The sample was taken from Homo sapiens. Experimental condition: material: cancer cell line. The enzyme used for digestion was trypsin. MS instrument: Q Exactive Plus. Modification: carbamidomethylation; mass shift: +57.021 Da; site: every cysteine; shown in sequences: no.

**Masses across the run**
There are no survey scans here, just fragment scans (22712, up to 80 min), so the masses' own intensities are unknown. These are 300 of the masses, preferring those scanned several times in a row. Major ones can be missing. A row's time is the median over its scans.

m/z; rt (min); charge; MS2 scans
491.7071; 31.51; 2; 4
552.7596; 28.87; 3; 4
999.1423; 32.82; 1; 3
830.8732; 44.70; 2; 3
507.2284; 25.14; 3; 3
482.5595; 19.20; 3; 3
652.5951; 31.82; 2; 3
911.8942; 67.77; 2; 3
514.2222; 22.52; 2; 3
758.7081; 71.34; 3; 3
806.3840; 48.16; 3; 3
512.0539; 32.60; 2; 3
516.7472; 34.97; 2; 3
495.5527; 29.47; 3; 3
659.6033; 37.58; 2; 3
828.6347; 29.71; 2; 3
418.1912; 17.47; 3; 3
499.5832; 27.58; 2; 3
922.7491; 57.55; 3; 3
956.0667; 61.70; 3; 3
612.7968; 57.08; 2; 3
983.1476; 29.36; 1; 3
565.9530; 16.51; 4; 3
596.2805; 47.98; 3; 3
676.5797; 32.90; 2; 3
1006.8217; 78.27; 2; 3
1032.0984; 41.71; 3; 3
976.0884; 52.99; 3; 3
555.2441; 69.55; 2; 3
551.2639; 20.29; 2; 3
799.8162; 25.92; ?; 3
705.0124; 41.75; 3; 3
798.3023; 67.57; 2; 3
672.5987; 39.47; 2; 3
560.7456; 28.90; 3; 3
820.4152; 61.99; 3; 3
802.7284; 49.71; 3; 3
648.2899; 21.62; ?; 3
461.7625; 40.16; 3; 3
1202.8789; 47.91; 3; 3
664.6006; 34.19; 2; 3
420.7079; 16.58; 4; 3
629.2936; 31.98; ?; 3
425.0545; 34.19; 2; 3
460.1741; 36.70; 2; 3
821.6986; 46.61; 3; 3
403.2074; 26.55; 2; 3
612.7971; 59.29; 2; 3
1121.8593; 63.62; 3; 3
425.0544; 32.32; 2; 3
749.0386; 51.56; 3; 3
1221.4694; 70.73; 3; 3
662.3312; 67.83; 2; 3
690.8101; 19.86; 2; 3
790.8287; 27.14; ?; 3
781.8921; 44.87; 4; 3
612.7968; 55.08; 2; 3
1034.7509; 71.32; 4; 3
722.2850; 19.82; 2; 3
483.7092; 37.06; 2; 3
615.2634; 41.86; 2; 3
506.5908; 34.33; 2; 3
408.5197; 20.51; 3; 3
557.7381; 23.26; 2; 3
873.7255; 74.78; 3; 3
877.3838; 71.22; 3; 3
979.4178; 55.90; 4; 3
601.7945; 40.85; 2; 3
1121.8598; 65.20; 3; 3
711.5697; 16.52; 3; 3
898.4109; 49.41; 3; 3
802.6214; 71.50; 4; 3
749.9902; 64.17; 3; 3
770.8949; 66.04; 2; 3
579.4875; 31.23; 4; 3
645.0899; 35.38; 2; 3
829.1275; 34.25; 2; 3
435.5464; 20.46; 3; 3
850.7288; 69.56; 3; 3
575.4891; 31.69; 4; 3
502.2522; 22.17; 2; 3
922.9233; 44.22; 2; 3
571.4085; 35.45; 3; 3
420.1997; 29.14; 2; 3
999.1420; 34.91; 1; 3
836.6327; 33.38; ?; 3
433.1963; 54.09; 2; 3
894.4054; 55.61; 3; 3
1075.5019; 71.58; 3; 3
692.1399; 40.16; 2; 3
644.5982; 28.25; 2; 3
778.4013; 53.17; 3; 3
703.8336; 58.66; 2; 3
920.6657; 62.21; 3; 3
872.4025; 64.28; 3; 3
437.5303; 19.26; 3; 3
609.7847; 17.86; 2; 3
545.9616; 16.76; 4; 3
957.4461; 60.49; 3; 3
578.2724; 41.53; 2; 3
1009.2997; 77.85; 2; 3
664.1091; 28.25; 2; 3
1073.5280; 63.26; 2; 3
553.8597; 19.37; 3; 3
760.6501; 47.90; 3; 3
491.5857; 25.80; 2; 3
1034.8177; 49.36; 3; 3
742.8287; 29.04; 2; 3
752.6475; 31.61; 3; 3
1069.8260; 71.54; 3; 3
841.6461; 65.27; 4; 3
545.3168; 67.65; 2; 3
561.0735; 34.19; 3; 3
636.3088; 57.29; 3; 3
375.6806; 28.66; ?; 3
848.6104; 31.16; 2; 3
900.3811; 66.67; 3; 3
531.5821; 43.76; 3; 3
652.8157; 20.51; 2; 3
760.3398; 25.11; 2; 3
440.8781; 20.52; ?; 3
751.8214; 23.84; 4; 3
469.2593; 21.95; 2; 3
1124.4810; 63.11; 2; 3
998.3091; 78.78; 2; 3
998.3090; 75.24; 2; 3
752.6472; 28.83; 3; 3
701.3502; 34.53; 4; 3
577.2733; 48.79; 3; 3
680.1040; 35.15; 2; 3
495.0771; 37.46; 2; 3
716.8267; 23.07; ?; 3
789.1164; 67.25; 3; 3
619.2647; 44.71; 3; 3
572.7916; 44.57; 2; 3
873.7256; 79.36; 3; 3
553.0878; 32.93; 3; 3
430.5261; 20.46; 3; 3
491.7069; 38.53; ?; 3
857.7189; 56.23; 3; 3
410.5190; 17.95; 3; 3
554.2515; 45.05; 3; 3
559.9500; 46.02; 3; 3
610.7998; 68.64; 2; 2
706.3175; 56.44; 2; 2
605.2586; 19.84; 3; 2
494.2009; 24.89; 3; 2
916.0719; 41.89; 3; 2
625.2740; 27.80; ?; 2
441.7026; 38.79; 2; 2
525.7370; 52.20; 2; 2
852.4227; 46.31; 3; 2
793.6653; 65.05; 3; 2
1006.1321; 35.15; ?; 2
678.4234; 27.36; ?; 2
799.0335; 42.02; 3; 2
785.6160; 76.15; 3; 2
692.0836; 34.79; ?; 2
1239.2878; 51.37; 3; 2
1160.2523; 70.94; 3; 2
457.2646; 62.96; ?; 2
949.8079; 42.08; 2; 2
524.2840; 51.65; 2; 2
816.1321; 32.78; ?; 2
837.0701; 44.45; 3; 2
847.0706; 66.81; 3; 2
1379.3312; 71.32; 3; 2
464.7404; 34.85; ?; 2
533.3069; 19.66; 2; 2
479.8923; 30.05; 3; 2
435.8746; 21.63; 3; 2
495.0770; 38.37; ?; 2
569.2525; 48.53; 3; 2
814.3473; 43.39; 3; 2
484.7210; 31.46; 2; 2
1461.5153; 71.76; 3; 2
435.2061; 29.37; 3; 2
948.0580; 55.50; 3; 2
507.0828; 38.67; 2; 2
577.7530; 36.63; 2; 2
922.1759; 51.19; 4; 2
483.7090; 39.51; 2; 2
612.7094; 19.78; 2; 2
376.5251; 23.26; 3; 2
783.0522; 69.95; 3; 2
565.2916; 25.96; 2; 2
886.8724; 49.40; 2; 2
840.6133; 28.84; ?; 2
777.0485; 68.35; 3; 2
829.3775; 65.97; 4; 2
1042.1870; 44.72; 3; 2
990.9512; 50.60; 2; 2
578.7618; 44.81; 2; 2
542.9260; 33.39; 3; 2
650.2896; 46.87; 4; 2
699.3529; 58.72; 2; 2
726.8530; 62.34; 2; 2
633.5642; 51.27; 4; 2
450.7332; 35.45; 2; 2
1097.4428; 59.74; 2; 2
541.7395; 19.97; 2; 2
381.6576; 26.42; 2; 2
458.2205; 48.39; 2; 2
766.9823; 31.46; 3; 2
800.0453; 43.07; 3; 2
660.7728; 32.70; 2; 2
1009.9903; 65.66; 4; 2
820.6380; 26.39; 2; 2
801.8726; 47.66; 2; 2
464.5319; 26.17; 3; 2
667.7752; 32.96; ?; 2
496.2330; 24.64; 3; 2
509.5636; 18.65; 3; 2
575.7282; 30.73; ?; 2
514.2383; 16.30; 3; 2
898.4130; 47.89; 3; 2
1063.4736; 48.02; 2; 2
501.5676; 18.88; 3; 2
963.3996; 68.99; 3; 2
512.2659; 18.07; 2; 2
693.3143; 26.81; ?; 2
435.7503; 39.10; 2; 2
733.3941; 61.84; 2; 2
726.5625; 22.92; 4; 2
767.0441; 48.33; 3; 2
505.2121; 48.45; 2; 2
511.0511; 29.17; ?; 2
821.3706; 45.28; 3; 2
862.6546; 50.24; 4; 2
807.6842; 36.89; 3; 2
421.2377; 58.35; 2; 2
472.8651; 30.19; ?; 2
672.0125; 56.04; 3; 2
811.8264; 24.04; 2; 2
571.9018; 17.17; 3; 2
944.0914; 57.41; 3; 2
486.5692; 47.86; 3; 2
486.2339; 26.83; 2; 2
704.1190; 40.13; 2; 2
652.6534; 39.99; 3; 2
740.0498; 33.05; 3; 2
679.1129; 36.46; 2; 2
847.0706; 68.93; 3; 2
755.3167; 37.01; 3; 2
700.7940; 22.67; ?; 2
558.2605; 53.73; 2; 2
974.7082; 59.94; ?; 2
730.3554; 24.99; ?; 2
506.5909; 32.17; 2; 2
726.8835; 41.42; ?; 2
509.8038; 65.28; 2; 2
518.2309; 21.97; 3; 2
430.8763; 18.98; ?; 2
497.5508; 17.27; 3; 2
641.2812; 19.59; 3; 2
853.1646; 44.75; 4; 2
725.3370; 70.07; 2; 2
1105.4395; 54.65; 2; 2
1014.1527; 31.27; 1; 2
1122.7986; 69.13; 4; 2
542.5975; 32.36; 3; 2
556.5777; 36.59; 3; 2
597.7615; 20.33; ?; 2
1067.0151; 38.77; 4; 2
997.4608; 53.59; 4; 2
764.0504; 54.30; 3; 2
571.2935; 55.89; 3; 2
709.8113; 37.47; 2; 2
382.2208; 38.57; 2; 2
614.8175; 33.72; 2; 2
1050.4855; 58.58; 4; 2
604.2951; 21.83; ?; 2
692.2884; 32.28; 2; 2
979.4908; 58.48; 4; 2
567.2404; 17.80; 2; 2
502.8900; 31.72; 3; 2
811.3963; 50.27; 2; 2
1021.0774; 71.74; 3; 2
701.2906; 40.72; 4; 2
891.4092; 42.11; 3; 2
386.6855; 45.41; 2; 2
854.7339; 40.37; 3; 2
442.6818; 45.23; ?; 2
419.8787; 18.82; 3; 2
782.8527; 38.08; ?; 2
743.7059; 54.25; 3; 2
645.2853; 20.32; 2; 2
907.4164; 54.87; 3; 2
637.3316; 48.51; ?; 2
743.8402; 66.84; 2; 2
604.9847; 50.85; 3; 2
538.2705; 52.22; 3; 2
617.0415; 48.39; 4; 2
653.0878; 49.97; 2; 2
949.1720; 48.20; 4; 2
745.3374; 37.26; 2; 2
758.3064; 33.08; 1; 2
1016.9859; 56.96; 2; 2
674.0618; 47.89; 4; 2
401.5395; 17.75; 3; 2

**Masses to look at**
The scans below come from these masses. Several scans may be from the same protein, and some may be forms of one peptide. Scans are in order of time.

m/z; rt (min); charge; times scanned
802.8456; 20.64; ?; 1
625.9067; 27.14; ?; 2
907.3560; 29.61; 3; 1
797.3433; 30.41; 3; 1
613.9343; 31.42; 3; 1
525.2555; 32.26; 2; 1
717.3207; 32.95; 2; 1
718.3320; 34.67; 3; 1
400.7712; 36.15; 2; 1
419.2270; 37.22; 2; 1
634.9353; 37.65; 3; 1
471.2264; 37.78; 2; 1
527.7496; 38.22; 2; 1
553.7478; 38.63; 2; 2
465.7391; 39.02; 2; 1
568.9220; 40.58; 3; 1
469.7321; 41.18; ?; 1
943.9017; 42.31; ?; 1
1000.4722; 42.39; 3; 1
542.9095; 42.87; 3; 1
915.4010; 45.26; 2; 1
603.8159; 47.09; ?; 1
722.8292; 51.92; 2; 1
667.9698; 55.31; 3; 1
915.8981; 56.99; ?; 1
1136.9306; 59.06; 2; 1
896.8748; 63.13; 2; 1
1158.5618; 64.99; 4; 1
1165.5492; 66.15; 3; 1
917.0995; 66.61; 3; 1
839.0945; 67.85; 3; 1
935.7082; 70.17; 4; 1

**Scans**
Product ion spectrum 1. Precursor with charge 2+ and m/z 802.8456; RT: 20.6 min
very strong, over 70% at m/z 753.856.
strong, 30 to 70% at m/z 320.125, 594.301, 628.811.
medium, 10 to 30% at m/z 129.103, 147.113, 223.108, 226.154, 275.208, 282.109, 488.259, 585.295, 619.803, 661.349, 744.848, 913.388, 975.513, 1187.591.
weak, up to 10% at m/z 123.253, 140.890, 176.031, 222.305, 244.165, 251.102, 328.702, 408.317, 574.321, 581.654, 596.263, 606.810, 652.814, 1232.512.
Peptide: SYS[+79.9663]PDGKESPSDKK (confidence 0.99)
Explained peaks:
753.856,precursor-H3PO4++
628.811,y12-H3PO4++
594.301,y11++
320.125,b3-H3PO4
129.103,y1-H2O
1187.591,y11
975.513,y9
585.295,y11-H2O++
275.208,y2
223.108,a2
488.259,y9++
661.349,y6
147.113,y1
1232.512,b12-H3PO4
574.321,y5
251.102,b2

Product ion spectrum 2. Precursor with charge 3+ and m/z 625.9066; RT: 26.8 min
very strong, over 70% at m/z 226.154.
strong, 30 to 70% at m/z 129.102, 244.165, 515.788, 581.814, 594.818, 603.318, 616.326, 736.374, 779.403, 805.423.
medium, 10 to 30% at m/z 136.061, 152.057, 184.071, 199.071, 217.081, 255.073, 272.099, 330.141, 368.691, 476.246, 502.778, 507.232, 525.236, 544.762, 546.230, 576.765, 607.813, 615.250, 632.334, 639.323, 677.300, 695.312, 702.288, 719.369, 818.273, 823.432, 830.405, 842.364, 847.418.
Peptide: GGHSSVSTESESSS[+79.9663]FHSS (confidence 0.50); or GGHSSVSTESES[+79.9663]SSFHSS (confidence 0.20); or GGHSSVSTESESS[+79.9663]SFHSS (confidence 0.15)
Same sequence; the site is what is uncertain.
Explained peaks for the first candidate:
507.232,b6-H2O
330.141,y3
525.236,b6
818.273,y7
842.364,b9
695.312,b8-H2O
546.230,y5-H3PO4

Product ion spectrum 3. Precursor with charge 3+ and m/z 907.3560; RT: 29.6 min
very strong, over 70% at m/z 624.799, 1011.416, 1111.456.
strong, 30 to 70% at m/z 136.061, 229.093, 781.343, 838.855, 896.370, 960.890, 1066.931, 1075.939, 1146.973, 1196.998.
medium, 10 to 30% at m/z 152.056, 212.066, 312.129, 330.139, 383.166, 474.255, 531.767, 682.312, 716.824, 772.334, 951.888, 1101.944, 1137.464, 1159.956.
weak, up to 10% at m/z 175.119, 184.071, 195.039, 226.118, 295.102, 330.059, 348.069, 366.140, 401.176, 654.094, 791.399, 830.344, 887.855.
Peptide: NNTAAETEDDES[+79.9663]DGEDRGGGTSGSLR (confidence 0.99)
Explained peaks:
1111.456,y22-H3PO4++
624.799,y13++
1011.416,y20-H3PO4++
1146.973,y23-H3PO4++
838.855,y17-H3PO4++
781.343,y16-H3PO4++
1075.939,y21-H3PO4++
229.093,b2
896.370,y18-H3PO4++
960.890,y19-H3PO4++
312.129,b3-H2O
212.066,b2-NH3
330.139,b3
474.255,y10++
531.767,y11++
383.166,b4-H2O
716.824,y15-H3PO4++
682.312,y14++
830.344,y16++
791.399,y9
175.119,y1
887.855,y17++
401.176,b4

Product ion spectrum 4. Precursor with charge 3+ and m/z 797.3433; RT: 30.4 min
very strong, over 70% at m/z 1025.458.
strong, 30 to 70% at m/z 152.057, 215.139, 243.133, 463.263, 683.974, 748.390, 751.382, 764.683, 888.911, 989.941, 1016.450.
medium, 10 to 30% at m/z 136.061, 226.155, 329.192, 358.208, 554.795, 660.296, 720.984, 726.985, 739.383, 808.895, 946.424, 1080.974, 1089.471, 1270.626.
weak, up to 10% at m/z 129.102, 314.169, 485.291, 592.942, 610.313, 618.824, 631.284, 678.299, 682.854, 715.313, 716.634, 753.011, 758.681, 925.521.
Peptide: LEASDCDHQQNS[+79.9663]PTLERPGR (confidence 0.99)
Explained peaks:
1025.458,y18-H3PO4++
751.382,y13-H3PO4++
463.263,y8++
243.133,b2
989.941,y17-H3PO4++
215.139,a2
764.683,precursor-H3PO4+++
888.911,y15-H3PO4++
946.424,y16-H3PO4++
329.192,y3
808.895,y14-H3PO4++
554.795,y10-H3PO4++
682.854,y12-H3PO4++
925.521,y8
618.824,y11-H3PO4++
716.634,y18+++
314.169,b3
485.291,y4

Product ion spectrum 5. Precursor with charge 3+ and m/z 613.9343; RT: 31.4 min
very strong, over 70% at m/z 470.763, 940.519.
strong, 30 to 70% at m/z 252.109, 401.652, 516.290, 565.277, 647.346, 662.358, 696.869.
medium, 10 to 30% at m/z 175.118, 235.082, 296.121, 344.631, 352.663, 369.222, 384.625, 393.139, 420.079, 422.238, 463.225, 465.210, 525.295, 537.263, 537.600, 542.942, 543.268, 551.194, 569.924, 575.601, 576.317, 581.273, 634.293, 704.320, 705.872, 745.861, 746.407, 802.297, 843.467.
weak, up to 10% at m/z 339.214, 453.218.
Peptide: NHS[+79.9663]GSRT[+79.9663]PPVALNSSR (confidence 0.55); or NHS[+79.9663]GS[+79.9663]RTPPVALNSSR (confidence 0.40)
Same sequence; the site is what is uncertain.
Explained peaks for the first candidate:
940.519,y9
470.763,y9++
401.652,b7-H3PO4++
647.346,y6
252.109,b2
662.358,y13-H3PO4++
843.467,y8
235.082,b2-NH3
745.861,y14-H3PO4++
422.238,y8++
175.118,y1
463.225,y4
581.273,precursor-H3PO4+++
802.297,b7-H3PO4
746.407,y7

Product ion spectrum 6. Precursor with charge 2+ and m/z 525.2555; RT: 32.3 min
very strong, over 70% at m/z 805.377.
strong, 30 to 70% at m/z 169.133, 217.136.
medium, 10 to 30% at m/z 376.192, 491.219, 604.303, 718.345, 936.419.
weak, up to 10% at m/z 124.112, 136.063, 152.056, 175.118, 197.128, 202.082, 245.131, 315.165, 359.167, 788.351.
Peptide: LMSNLDSNR (confidence 0.99)
Explained peaks:
805.377,y7
217.136,a2
376.192,y3
491.219,y4
936.419,y8
718.345,y6
604.303,y5
788.351,y7-NH3
245.131,b2
202.082,int SN
175.118,y1
359.167,y3-NH3
315.165,int SNL

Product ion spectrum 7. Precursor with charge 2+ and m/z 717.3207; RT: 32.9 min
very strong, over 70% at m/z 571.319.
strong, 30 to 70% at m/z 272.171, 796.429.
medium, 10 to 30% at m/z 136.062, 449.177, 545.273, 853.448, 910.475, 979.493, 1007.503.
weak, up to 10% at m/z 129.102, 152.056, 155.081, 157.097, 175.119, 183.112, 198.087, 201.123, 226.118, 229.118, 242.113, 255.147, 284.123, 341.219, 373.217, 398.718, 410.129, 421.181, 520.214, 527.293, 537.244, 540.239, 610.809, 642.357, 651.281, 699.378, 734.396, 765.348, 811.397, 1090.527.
Peptide: LDQS[+79.9663]GGPGAPTTPR (confidence 0.90)
Explained peaks:
571.319,y5
796.429,y8
272.171,y2
910.475,y10
853.448,y9
979.493,y11-H3PO4
642.357,y6
765.348,b9-H3PO4
229.118,b2
175.119,y1
398.718,y8++
699.378,y7
540.239,b6-H3PO4
373.217,y3
255.147,y2-NH3
201.123,a2
226.118,int PGA
155.081,int GP

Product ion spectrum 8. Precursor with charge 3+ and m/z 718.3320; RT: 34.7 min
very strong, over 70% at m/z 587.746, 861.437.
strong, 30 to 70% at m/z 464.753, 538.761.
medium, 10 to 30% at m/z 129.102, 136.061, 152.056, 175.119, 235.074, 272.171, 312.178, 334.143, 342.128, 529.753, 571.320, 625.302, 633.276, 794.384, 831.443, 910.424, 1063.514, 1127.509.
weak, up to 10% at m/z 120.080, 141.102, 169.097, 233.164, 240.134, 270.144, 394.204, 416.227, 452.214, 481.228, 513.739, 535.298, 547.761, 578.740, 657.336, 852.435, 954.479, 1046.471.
Peptide: M[+15.9949]SVPGRPAGEEPPAQPPS[+79.9663]PR (confidence 0.90)
Explained peaks:
861.437,y17-H3PO4++
464.753,y9-H3PO4++
272.171,y2
334.143,b3
235.074,b2
1127.509,b11
1063.514,b11-CH4SO
910.424,y17++
831.443,y8-H3PO4
633.276,y5
175.119,y1
270.144,b3-CH4SO
535.298,y5-H3PO4
169.097,int PA
141.102,int PA-CO
954.479,y19-H3PO4++
416.227,y8-H3PO4++
513.739,y9++

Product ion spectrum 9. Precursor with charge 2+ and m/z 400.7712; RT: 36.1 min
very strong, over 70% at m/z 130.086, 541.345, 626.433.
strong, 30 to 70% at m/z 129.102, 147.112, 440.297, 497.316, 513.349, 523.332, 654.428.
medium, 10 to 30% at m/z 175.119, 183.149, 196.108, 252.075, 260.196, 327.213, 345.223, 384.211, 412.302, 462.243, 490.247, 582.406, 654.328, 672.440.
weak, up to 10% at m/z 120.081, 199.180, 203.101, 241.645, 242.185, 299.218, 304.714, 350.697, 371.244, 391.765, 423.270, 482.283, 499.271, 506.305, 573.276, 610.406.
Peptide: [+43.0058]-AKKAVLK (confidence 0.60); or RGILTLK (confidence 0.10)
Another sequence also explains some of the peaks.
Explained peaks for the first candidate:
626.433,a6
541.345,b5
130.086,y1-NH3
523.332,b5-H2O
129.102,y1-H2O
147.112,y1
513.349,a5
654.428,b6
260.196,y2
391.765,precursor-H2O++
242.185,y2-H2O

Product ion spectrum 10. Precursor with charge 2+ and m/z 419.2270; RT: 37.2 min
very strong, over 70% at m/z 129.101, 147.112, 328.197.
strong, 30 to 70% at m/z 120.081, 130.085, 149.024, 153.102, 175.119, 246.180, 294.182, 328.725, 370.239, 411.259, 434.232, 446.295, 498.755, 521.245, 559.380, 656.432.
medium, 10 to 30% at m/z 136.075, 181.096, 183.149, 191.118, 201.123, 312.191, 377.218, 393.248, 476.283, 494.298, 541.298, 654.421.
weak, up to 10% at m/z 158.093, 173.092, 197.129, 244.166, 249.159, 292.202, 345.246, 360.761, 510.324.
Peptide: T[+79.9663]PITVVK (confidence 0.99)
Explained peaks:
147.112,y1
129.101,y1-H2O
446.295,y4
656.432,y6
559.380,y5
294.182,b3-H3PO4
130.085,y1-NH3
370.239,precursor-H3PO4++
411.259,int PITV
246.180,y2
312.191,int PIT
181.096,b2-H3PO4
201.123,int TV
494.298,b5-H3PO4
345.246,y3
510.324,int PITVV

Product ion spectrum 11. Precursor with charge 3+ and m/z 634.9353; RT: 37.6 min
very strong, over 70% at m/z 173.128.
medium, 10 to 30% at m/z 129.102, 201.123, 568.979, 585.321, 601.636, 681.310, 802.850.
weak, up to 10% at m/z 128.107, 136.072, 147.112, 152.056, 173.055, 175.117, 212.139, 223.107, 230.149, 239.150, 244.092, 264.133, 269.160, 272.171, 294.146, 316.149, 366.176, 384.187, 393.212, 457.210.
Peptide: SLDGAS[+79.9663]VNENHEIYM[+15.9949]K (confidence 0.90)
Explained peaks:
173.128,a2
201.123,b2
129.102,y1-H2O
681.310,y11-H3PO4++
802.850,y14-H3PO4++
294.146,y2
393.212,y3-CH4SO
230.149,y2-CH4SO
147.112,y1
457.210,y3
173.055,int DG
244.092,int NE
316.149,b3

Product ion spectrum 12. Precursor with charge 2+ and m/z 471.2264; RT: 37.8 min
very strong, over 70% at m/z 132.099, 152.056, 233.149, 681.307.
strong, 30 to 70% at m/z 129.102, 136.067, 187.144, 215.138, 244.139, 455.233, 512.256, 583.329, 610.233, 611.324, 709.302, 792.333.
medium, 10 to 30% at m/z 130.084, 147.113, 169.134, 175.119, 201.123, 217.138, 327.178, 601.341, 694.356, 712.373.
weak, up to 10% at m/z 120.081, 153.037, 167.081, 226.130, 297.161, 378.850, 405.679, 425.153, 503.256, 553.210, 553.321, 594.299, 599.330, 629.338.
Peptide: RS[+79.9663]TQGVTL (confidence 0.50); or RST[+79.9663]QGVTL (confidence 0.50)
Same sequence; the site is what is uncertain.
Explained peaks for the first candidate:
233.149,y2
681.307,a6
610.233,b5
709.302,b6
611.324,b6-H3PO4
512.256,b5-H3PO4
215.138,y2-H2O
792.333,b7-H2O
455.233,b4-H3PO4
327.178,b3-H3PO4
712.373,b7-H3PO4
201.123,int VT
425.153,b3
226.130,b2-H3PO4
405.679,b7++
553.210,b4

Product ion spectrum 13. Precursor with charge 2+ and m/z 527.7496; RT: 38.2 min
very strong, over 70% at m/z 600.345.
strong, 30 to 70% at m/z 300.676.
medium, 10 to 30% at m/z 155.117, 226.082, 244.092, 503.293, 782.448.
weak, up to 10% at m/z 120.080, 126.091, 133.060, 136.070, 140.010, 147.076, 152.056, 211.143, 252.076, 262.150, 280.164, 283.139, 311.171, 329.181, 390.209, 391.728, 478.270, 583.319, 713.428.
Peptide: SSS[+79.9663]LPLQSR (confidence 0.90)
Explained peaks:
600.345,y5
300.676,y5++
244.092,b3-H3PO4
503.293,y4
782.448,y7-H3PO4
391.728,y7-H3PO4++
713.428,y6
390.209,y3
262.150,y2
147.076,a2
329.181,int LQS
311.171,int LQS-H2O
583.319,y5-NH3
211.143,int LP

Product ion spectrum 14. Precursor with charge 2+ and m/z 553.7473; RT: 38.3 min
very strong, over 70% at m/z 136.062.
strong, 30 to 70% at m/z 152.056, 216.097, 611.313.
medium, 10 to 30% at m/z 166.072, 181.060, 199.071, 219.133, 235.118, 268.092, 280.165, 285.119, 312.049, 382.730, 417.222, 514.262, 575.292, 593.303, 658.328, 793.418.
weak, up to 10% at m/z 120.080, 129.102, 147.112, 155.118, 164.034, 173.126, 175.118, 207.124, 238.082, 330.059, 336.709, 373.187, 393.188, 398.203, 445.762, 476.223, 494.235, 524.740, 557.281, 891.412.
Peptide: SQS[+79.9663]LPHSATV (confidence 0.99)
Explained peaks:
611.313,y6
216.097,b2
285.119,b3-H3PO4
793.418,y8-H3PO4
219.133,y2
199.071,b2-NH3
593.303,y6-H2O
514.262,y5
494.235,int PHSAT
393.188,int PHSA
398.203,b4-H3PO4

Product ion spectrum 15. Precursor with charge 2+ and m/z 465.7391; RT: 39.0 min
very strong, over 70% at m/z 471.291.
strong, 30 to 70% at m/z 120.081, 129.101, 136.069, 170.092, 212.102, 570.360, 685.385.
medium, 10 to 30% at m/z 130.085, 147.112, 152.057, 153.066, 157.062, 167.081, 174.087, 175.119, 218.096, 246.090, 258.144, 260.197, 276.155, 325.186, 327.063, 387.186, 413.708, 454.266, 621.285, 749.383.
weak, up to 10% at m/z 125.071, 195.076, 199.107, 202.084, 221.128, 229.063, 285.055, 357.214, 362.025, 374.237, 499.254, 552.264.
Peptide: unassigned

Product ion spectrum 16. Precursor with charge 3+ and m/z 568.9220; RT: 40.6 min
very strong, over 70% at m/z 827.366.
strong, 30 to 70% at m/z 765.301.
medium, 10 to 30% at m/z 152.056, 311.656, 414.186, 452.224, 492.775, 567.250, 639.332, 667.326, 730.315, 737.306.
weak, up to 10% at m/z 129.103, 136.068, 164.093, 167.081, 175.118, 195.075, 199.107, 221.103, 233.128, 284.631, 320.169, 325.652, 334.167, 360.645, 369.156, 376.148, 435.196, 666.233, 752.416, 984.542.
Peptide: NRNS[+79.9663]NVIPYDYNR (confidence 0.99)
Explained peaks:
827.366,y6
765.301,b6
452.224,y3
737.306,a6
567.250,y4
730.315,y5
667.326,b6-H3PO4
414.186,y6++
666.233,b5
175.118,y1
284.631,b5-H3PO4++
376.148,int PYD
334.167,b6-H3PO4++
435.196,y3-NH3

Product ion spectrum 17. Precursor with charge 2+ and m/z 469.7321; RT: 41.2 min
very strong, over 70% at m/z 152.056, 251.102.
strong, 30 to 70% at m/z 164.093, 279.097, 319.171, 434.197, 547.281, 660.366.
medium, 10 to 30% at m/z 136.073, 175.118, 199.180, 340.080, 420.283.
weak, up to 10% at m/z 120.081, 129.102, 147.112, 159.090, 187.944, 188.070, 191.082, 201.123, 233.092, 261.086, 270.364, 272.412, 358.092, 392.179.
Peptide: DYLIDGSR (confidence 0.99)
Explained peaks:
251.102,a2
547.281,y5
319.171,y3
660.366,y6
279.097,b2
434.197,y4
136.073,Y immonium
175.118,y1
392.179,b3
261.086,b2-H2O

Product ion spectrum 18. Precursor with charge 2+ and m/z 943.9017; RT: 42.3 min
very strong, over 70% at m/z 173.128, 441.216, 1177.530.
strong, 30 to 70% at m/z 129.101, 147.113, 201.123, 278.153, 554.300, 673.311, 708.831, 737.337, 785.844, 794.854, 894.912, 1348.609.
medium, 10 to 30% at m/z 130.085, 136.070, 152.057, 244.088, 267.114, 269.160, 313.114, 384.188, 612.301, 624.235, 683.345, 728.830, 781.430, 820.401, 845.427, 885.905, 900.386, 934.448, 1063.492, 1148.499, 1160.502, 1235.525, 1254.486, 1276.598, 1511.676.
Against scan 11, this peptide measures about 16.00 Da lighter. The peaks in common include scan 11's b2 and y1. Moved by the same mass: that scan's y2 to 278.153, y3 to 441.216.
Peptide: SLDGAS[+79.9663]VNENHEIYMK (confidence 0.99)
Explained peaks:
1177.530,y9
173.128,a2
441.216,y3
894.912,precursor-H3PO4++
737.337,y13-H3PO4++
794.854,y14-H3PO4++
278.153,y2
147.113,y1
673.311,y11-H3PO4++
129.101,y1-H2O
201.123,b2
554.300,y4
1348.609,b13-H3PO4
708.831,y12-H3PO4++
934.448,y7
820.401,y6
130.085,y1-NH3
1063.492,y8
1160.502,y9-NH3
1235.525,b12-H3PO4
683.345,y5
1511.676,b14-H3PO4
1276.598,y10
900.386,y15++
612.301,b7-H3PO4

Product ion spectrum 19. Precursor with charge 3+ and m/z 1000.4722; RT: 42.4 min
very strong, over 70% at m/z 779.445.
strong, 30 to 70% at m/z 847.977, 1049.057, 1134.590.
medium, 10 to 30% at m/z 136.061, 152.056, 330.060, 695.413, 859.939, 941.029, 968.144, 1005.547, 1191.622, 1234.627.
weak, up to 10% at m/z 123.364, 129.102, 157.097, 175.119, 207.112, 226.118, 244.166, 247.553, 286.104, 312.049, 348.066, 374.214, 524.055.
Peptide: S[+79.9663]ESFSNGNSESVHPALQRPAEPQVPVR (confidence 0.40); or SES[+79.9663]FSNGNSESVHPALQRPAEPQVPVR (confidence 0.35); or SESFS[+79.9663]NGNSESVHPALQRPAEPQVPVR (confidence 0.15)
Same sequence; the site is what is uncertain.
Explained peaks for the first candidate:
779.445,y14++
847.977,y15++
1134.590,y21++
1049.057,y19++
941.029,y17++
1191.622,y22++
695.413,y6
1005.547,y18++
286.104,b3-H3PO4
175.119,y1
226.118,int PQ

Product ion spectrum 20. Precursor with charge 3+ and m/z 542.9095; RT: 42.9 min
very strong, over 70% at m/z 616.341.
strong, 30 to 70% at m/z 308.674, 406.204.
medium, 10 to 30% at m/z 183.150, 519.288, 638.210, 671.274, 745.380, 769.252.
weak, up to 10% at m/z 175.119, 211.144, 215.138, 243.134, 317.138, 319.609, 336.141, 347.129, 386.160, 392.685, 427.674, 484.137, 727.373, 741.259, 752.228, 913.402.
Peptide: CRS[+79.9663]PGMLEPLGSSR (confidence 0.99)
Explained peaks:
616.341,y6
406.204,y4
308.674,y6++
769.252,b6
519.288,y5
638.210,b5
671.274,b6-H3PO4
745.380,y7
183.150,int PL-CO
913.402,b8-H3PO4
386.160,b3-H3PO4
727.373,y7-H2O
752.228,b6-NH3
741.259,a6
484.137,b3
392.685,b7-H3PO4++
211.144,int PL
175.119,y1
243.134,int LE
319.609,b5++
215.138,int LE-CO
317.138,b2
336.141,b6-H3PO4++

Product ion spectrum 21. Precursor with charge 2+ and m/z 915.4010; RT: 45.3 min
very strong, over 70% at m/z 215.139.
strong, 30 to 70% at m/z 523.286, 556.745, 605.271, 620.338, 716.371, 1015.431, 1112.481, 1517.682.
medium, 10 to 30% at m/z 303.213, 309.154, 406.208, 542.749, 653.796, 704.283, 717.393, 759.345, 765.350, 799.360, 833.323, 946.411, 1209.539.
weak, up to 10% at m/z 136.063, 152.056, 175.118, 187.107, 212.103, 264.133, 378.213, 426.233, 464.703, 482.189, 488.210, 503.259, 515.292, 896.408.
Peptide: TDSREDEIS[+79.9663]PPPPNPV (confidence 0.99)
Explained peaks:
215.139,y2
1015.431,b9-H3PO4
523.286,y5
1517.682,b14-H3PO4
1112.481,b10-H3PO4
556.745,b10-H3PO4++
605.271,b11-H3PO4++
620.338,y6
1209.539,b11-H3PO4
653.796,b12-H3PO4++
406.208,int PPPN
717.393,y7
946.411,b8
833.323,b7
704.283,b6
309.154,int PPN
759.345,b14-H3PO4++
426.233,y4
503.259,int PPPPN
212.103,int PN
488.210,int DSRE
464.703,b8-H2O++

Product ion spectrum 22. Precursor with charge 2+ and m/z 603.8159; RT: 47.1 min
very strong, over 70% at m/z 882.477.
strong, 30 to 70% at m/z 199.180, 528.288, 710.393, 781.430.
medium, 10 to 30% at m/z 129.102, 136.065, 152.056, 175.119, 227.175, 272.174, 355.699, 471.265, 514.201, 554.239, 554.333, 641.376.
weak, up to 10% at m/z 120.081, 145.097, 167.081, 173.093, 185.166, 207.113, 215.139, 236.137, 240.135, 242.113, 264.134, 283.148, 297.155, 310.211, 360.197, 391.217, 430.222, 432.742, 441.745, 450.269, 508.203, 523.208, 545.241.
Peptide: LLTAS[+79.9663]LGPQAR (confidence 0.99)
Explained peaks:
882.477,y9-H3PO4
528.288,y5
199.180,a2
781.430,y8-H3PO4
710.393,y7-H3PO4
471.265,y4
227.175,b2
355.699,y7-H3PO4++
641.376,y6
175.119,y1
391.217,y8-H3PO4++
441.745,y9-H3PO4++
215.139,int LT
145.097,int TA-CO
310.211,b3-H2O
297.155,int PQA
173.093,int TA

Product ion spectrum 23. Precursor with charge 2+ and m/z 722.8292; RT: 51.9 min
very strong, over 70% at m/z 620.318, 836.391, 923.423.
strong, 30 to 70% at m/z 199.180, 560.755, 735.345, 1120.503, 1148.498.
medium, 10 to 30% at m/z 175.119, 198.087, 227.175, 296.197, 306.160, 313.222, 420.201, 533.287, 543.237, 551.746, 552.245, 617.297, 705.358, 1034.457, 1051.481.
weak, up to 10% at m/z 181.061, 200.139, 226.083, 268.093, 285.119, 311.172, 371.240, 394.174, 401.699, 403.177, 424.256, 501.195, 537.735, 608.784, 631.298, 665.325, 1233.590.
Peptide: ILS[+79.9663]QSTDSLNMR (confidence 0.99)
Explained peaks:
923.423,y8
620.318,y5
836.391,y7
1120.503,y10-H3PO4
560.755,y10-H3PO4++
735.345,y6
199.180,a2
227.175,b2
617.297,y11-H3PO4++
420.201,y3
1051.481,y9
175.119,y1
1034.457,y9-NH3
533.287,y4
306.160,y2
296.197,b3-H3PO4
1233.590,y11-H3PO4
403.177,y3-NH3
424.256,b4-H3PO4
394.174,b3

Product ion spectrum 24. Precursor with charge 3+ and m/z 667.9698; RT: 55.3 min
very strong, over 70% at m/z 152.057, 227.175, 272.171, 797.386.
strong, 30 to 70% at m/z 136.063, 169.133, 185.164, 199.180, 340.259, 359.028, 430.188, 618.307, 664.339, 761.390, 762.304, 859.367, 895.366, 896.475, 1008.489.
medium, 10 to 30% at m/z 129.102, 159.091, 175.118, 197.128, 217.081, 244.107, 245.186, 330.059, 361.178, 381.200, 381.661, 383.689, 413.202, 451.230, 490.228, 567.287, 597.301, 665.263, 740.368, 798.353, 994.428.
Peptide: GSPVSEIGWETPPPES[+79.9663]PR (confidence 0.90)
Explained peaks:
272.171,y2
761.390,y7-H3PO4
430.188,y7++
664.339,y6-H3PO4
859.367,y7
381.661,y6++
159.091,W immonium
567.287,y5-H3PO4
381.200,y7-H3PO4++
665.263,y5
413.202,int PVSE
175.118,y1

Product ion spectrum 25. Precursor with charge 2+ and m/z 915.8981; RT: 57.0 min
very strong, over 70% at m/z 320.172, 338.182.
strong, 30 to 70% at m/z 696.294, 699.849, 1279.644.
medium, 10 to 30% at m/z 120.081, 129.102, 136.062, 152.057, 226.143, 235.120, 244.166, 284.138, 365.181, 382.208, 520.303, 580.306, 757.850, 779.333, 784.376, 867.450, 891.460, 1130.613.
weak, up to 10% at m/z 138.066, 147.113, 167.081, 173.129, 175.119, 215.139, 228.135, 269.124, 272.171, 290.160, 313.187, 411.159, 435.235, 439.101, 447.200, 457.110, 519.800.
Peptide: SLHPWYGIT[+79.9663]PTSS[+79.9663]PK (confidence 0.90); or SLHPWYGIT[+79.9663]PTS[+79.9663]SPK (confidence 0.05)
Same sequence; the site is what is uncertain.
Explained peaks for the first candidate:
338.182,b3
320.172,b3-H2O
696.294,y6
244.166,y2
235.120,int HP
129.102,y1-H2O
284.138,int PW
779.333,y7-H3PO4
784.376,b6
147.113,y1
447.200,int PWY
435.235,b4
313.187,y3-H3PO4
173.129,a2
411.159,y3

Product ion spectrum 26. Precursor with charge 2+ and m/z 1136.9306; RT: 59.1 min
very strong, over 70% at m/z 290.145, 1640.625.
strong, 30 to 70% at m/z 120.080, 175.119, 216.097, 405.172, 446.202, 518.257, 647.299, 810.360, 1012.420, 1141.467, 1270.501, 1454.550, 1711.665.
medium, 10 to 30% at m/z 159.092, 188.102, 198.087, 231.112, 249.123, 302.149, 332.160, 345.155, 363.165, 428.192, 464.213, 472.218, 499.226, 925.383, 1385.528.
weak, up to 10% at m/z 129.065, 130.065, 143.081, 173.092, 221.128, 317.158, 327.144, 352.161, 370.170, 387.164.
Peptide: NTFTAWS[+79.9663]DEESDYEIDDR (confidence 0.99)
Explained peaks:
1640.625,y13-H3PO4
290.145,y2
810.360,y6
1454.550,y12-H3PO4
120.080,F immonium
1012.420,y8
216.097,b2
175.119,y1
1711.665,y14-H3PO4
405.172,y3
647.299,y5
1141.467,y9
518.257,y4
1270.501,y10
446.202,b4-H2O
159.092,W immonium
1385.528,y11
363.165,b3
345.155,b3-H2O
198.087,b2-H2O
188.102,a2
231.112,int TF-H2O
925.383,y7
249.123,int TF
464.213,b4
221.128,int TF-CO
387.164,y3-H2O
173.092,int TA

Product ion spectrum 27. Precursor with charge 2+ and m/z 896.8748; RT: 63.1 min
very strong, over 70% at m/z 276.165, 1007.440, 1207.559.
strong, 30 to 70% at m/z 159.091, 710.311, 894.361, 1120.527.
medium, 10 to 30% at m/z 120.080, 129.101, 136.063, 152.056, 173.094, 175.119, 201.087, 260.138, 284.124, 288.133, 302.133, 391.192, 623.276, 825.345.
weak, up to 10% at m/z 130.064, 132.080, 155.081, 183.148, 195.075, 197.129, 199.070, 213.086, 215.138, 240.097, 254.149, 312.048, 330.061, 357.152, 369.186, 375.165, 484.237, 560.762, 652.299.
Peptide: AETWSLLS[+79.9663]DSTMDTR (confidence 0.99)
Explained peaks:
1007.440,y9-H3PO4
1207.559,y11-H3PO4
276.165,y2
894.361,y8-H3PO4
1120.527,y10-H3PO4
710.311,y6
159.091,W immonium
201.087,b2
288.133,int TW
175.119,y1
302.133,b3
825.345,y7
260.138,int TW-CO
173.094,a2
284.124,b3-H2O
391.192,y3
623.276,y5
375.165,int TWS
560.762,y10-H3PO4++
357.152,int TWS-H2O

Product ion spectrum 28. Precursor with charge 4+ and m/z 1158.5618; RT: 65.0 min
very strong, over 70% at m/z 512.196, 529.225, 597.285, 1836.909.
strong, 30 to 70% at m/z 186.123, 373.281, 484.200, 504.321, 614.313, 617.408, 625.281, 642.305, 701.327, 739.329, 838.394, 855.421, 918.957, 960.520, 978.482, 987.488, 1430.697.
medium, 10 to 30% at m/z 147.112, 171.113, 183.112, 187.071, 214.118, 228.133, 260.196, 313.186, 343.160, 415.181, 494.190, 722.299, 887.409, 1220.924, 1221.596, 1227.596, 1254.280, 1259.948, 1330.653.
Peptide: not identified

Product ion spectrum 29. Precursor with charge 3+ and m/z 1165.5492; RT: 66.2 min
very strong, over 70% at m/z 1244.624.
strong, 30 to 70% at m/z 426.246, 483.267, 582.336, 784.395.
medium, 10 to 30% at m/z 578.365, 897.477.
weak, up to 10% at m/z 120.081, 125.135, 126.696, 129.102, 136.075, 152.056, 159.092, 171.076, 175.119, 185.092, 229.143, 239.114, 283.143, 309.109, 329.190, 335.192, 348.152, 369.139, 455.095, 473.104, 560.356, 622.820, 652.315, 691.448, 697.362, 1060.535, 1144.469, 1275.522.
Peptide: ILHTLLAS[+79.9663]GEDALDFTQESEPSYISDVGPPGR (confidence 0.40); or ILHTLLASGEDALDFTQES[+79.9663]EPSYISDVGPPGR (confidence 0.35); or ILHTLLASGEDALDFT[+79.9663]QESEPSYISDVGPPGR (confidence 0.10)
Same sequence; the site is what is uncertain.
Explained peaks for the first candidate:
1244.624,y12
483.267,y5
784.395,y8
582.336,y6
426.246,y4
897.477,y9
578.365,b5
691.448,b6
697.362,y7
560.356,b5-H2O
1060.535,y10
622.820,y12++
175.119,y1
120.081,F immonium
185.092,int PS
239.114,int HT
348.152,int PSY
329.190,y3
136.075,Y immonium

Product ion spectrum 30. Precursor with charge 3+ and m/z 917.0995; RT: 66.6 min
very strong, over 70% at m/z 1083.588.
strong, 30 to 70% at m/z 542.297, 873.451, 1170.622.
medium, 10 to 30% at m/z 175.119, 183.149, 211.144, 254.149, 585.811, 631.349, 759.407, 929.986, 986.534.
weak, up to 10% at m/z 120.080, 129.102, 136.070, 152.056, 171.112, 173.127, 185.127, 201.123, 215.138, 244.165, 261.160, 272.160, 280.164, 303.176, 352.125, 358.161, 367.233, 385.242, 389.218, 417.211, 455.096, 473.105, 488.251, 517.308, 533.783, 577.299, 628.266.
Peptide: ALS[+79.9663]YAS[+79.9663]LDKEDLLSPINQNTLQR (confidence 0.98)
Explained peaks:
1083.588,y9
873.451,y7
1170.622,y10
542.297,y9++
183.149,int PI-CO
986.534,y8
631.349,y5
254.149,b3-H3PO4
759.407,y6
585.811,y10++
175.119,y1
211.144,int PI
517.308,y4
185.127,b2
533.783,y9-NH3++
215.138,int TL
201.123,int LS
628.266,b11-H3PO4++
488.251,b5-H3PO4
577.299,y10-NH3++
303.176,y2
417.211,b4-H3PO4
358.161,int EDL
352.125,b3
173.127,int LS-CO

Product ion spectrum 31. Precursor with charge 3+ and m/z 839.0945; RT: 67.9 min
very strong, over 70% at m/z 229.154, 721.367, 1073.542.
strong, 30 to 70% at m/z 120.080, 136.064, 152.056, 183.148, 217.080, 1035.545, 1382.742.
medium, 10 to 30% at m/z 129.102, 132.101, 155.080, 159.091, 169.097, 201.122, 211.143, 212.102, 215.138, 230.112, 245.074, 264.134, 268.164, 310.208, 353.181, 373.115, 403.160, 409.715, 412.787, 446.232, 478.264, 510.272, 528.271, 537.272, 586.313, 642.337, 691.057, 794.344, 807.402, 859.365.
Peptide: RPQQPNPPSAPLVPGLLDQS[+79.9663]NPL (confidence 0.90)
Explained peaks:
721.367,b6
1073.542,b10
229.154,y2
1035.545,y10-H3PO4
1382.742,b13
211.143,y2-H2O
537.272,b10++
528.271,b10-H2O++
169.097,int AP
642.337,b12++
268.164,int PGL
132.101,y1
212.102,int PN
510.272,b4
353.181,int PPSA
155.080,int PG
310.208,int PLV
409.715,b7++

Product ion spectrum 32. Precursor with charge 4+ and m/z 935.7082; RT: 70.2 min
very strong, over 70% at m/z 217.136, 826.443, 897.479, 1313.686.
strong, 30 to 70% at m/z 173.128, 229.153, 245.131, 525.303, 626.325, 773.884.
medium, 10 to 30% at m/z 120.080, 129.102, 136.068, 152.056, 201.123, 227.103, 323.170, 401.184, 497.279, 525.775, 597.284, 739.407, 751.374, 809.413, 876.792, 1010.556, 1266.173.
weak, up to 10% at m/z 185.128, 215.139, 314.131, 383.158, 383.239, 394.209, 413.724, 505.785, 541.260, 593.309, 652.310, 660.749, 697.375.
Peptide: MLSS[+79.9663]PESSLTPPLSTNLHLESELDALASLENHVK (confidence 0.40); or MLSSPESSLT[+79.9663]PPLSTNLHLESELDALASLENHVK (confidence 0.20); or MLSSPESS[+79.9663]LTPPLSTNLHLESELDALASLENHVK (confidence 0.05); or MLSSPES[+79.9663]SLTPPLSTNLHLESELDALASLENHVK (confidence 0.05)
Same sequence; the site is what is uncertain.
Explained peaks for the first candidate:
897.479,y8
826.443,y7
217.136,a2
245.131,b2
626.325,y5
173.128,int LS-CO
229.153,y2-NH3
1010.556,y9
739.407,y6
809.413,y7-NH3
201.123,int LS
497.279,y4
227.103,int PE
401.184,b4-H3PO4
129.102,y1-H2O
314.131,int PES
185.128,int AL
413.724,y7++
383.239,y3
505.785,y9++
215.139,int LT

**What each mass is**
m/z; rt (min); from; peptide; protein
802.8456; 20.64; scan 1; SYS[+79.9663]PDGKESPSDKK; MATR3
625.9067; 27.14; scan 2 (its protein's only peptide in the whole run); GGHSSVSTESESSS[+79.9663]FHSS (site uncertain); CXCR4 (rests on one peptide)
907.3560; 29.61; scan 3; NNTAAETEDDES[+79.9663]DGEDRGGGTSGSLR; NIPBL
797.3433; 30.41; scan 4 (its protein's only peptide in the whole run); LEASDCDHQQNS[+79.9663]PTLERPGR; NMNAT1 (rests on one peptide)
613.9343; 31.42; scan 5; NHS[+79.9663]GSRT[+79.9663]PPVALNSSR (site uncertain); SRRM2
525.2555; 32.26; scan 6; LMSNLDSNR; S100A4
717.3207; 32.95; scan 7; LDQS[+79.9663]GGPGAPTTPR; DYSF (or a close relative)
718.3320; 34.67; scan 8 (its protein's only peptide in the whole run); M[+15.9949]SVPGRPAGEEPPAQPPS[+79.9663]PR; WDFY4 (rests on one peptide)
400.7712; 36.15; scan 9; [+43.0058]-AKKAVLK (uncertain); RPL23A (or a close relative), if the peptide is right
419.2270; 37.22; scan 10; T[+79.9663]PITVVK; GSN
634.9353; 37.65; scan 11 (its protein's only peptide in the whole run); SLDGAS[+79.9663]VNENHEIYM[+15.9949]K; EPB41L3 (or a close relative) (rests on one peptide)
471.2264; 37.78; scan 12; RS[+79.9663]TQGVTL (site uncertain); PPP1R12A (or a close relative)
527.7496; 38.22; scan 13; SSS[+79.9663]LPLQSR; HUWE1
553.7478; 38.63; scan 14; SQS[+79.9663]LPHSATV; TBC1D22A
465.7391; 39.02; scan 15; unknown; -
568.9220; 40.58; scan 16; NRNS[+79.9663]NVIPYDYNR; PTPRC
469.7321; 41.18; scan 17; DYLIDGSR; VCL
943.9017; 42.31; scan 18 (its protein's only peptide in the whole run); SLDGAS[+79.9663]VNENHEIYMK; EPB41L3 (or a close relative) (rests on one peptide)
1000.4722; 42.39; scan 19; S[+79.9663]ESFSNGNSESVHPALQRPAEPQVPVR (site uncertain); MAP4K4
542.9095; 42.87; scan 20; CRS[+79.9663]PGMLEPLGSSR; SRRM2
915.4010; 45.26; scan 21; TDSREDEIS[+79.9663]PPPPNPV; PRKAR1A
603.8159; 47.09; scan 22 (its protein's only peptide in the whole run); LLTAS[+79.9663]LGPQAR; ISCA2 (rests on one peptide)
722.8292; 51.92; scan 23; ILS[+79.9663]QSTDSLNMR; ARHGEF2
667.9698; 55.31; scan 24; GSPVSEIGWETPPPES[+79.9663]PR; SNTB1
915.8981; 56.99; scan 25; SLHPWYGIT[+79.9663]PTSS[+79.9663]PK (site uncertain); MICALL1
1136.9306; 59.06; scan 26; NTFTAWS[+79.9663]DEESDYEIDDR; LARP1
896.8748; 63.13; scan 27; AETWSLLS[+79.9663]DSTMDTR; DYSF (or a close relative)
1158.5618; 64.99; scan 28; unknown; -
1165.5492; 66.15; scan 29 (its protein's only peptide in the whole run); ILHTLLAS[+79.9663]GEDALDFTQESEPSYISDVGPPGR (site uncertain); NUP93 (rests on one peptide)
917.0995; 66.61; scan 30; ALS[+79.9663]YAS[+79.9663]LDKEDLLSPINQNTLQR; RICTOR
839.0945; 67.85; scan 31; RPQQPNPPSAPLVPGLLDQS[+79.9663]NPL; GTF3C2
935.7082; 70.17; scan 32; MLSS[+79.9663]PESSLTPPLSTNLHLESELDALASLENHVK (only a guess); TRIM33, if the peptide is right

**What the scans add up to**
- Scans 5 and 20: 2 peptides of Serine/arginine repetitive matrix protein 2 (SRRM2, Q9UQ35). These scans cover residues 2098-2113 and 2130-2143 of its 2752 residues.
- Scans 7 and 27: 2 peptides of Isoform 2 of Dysferlin (DYSF, O75923-2). These scans cover residues 159-173 and 205-218 of its 2111 residues. Each could also come from a close relative.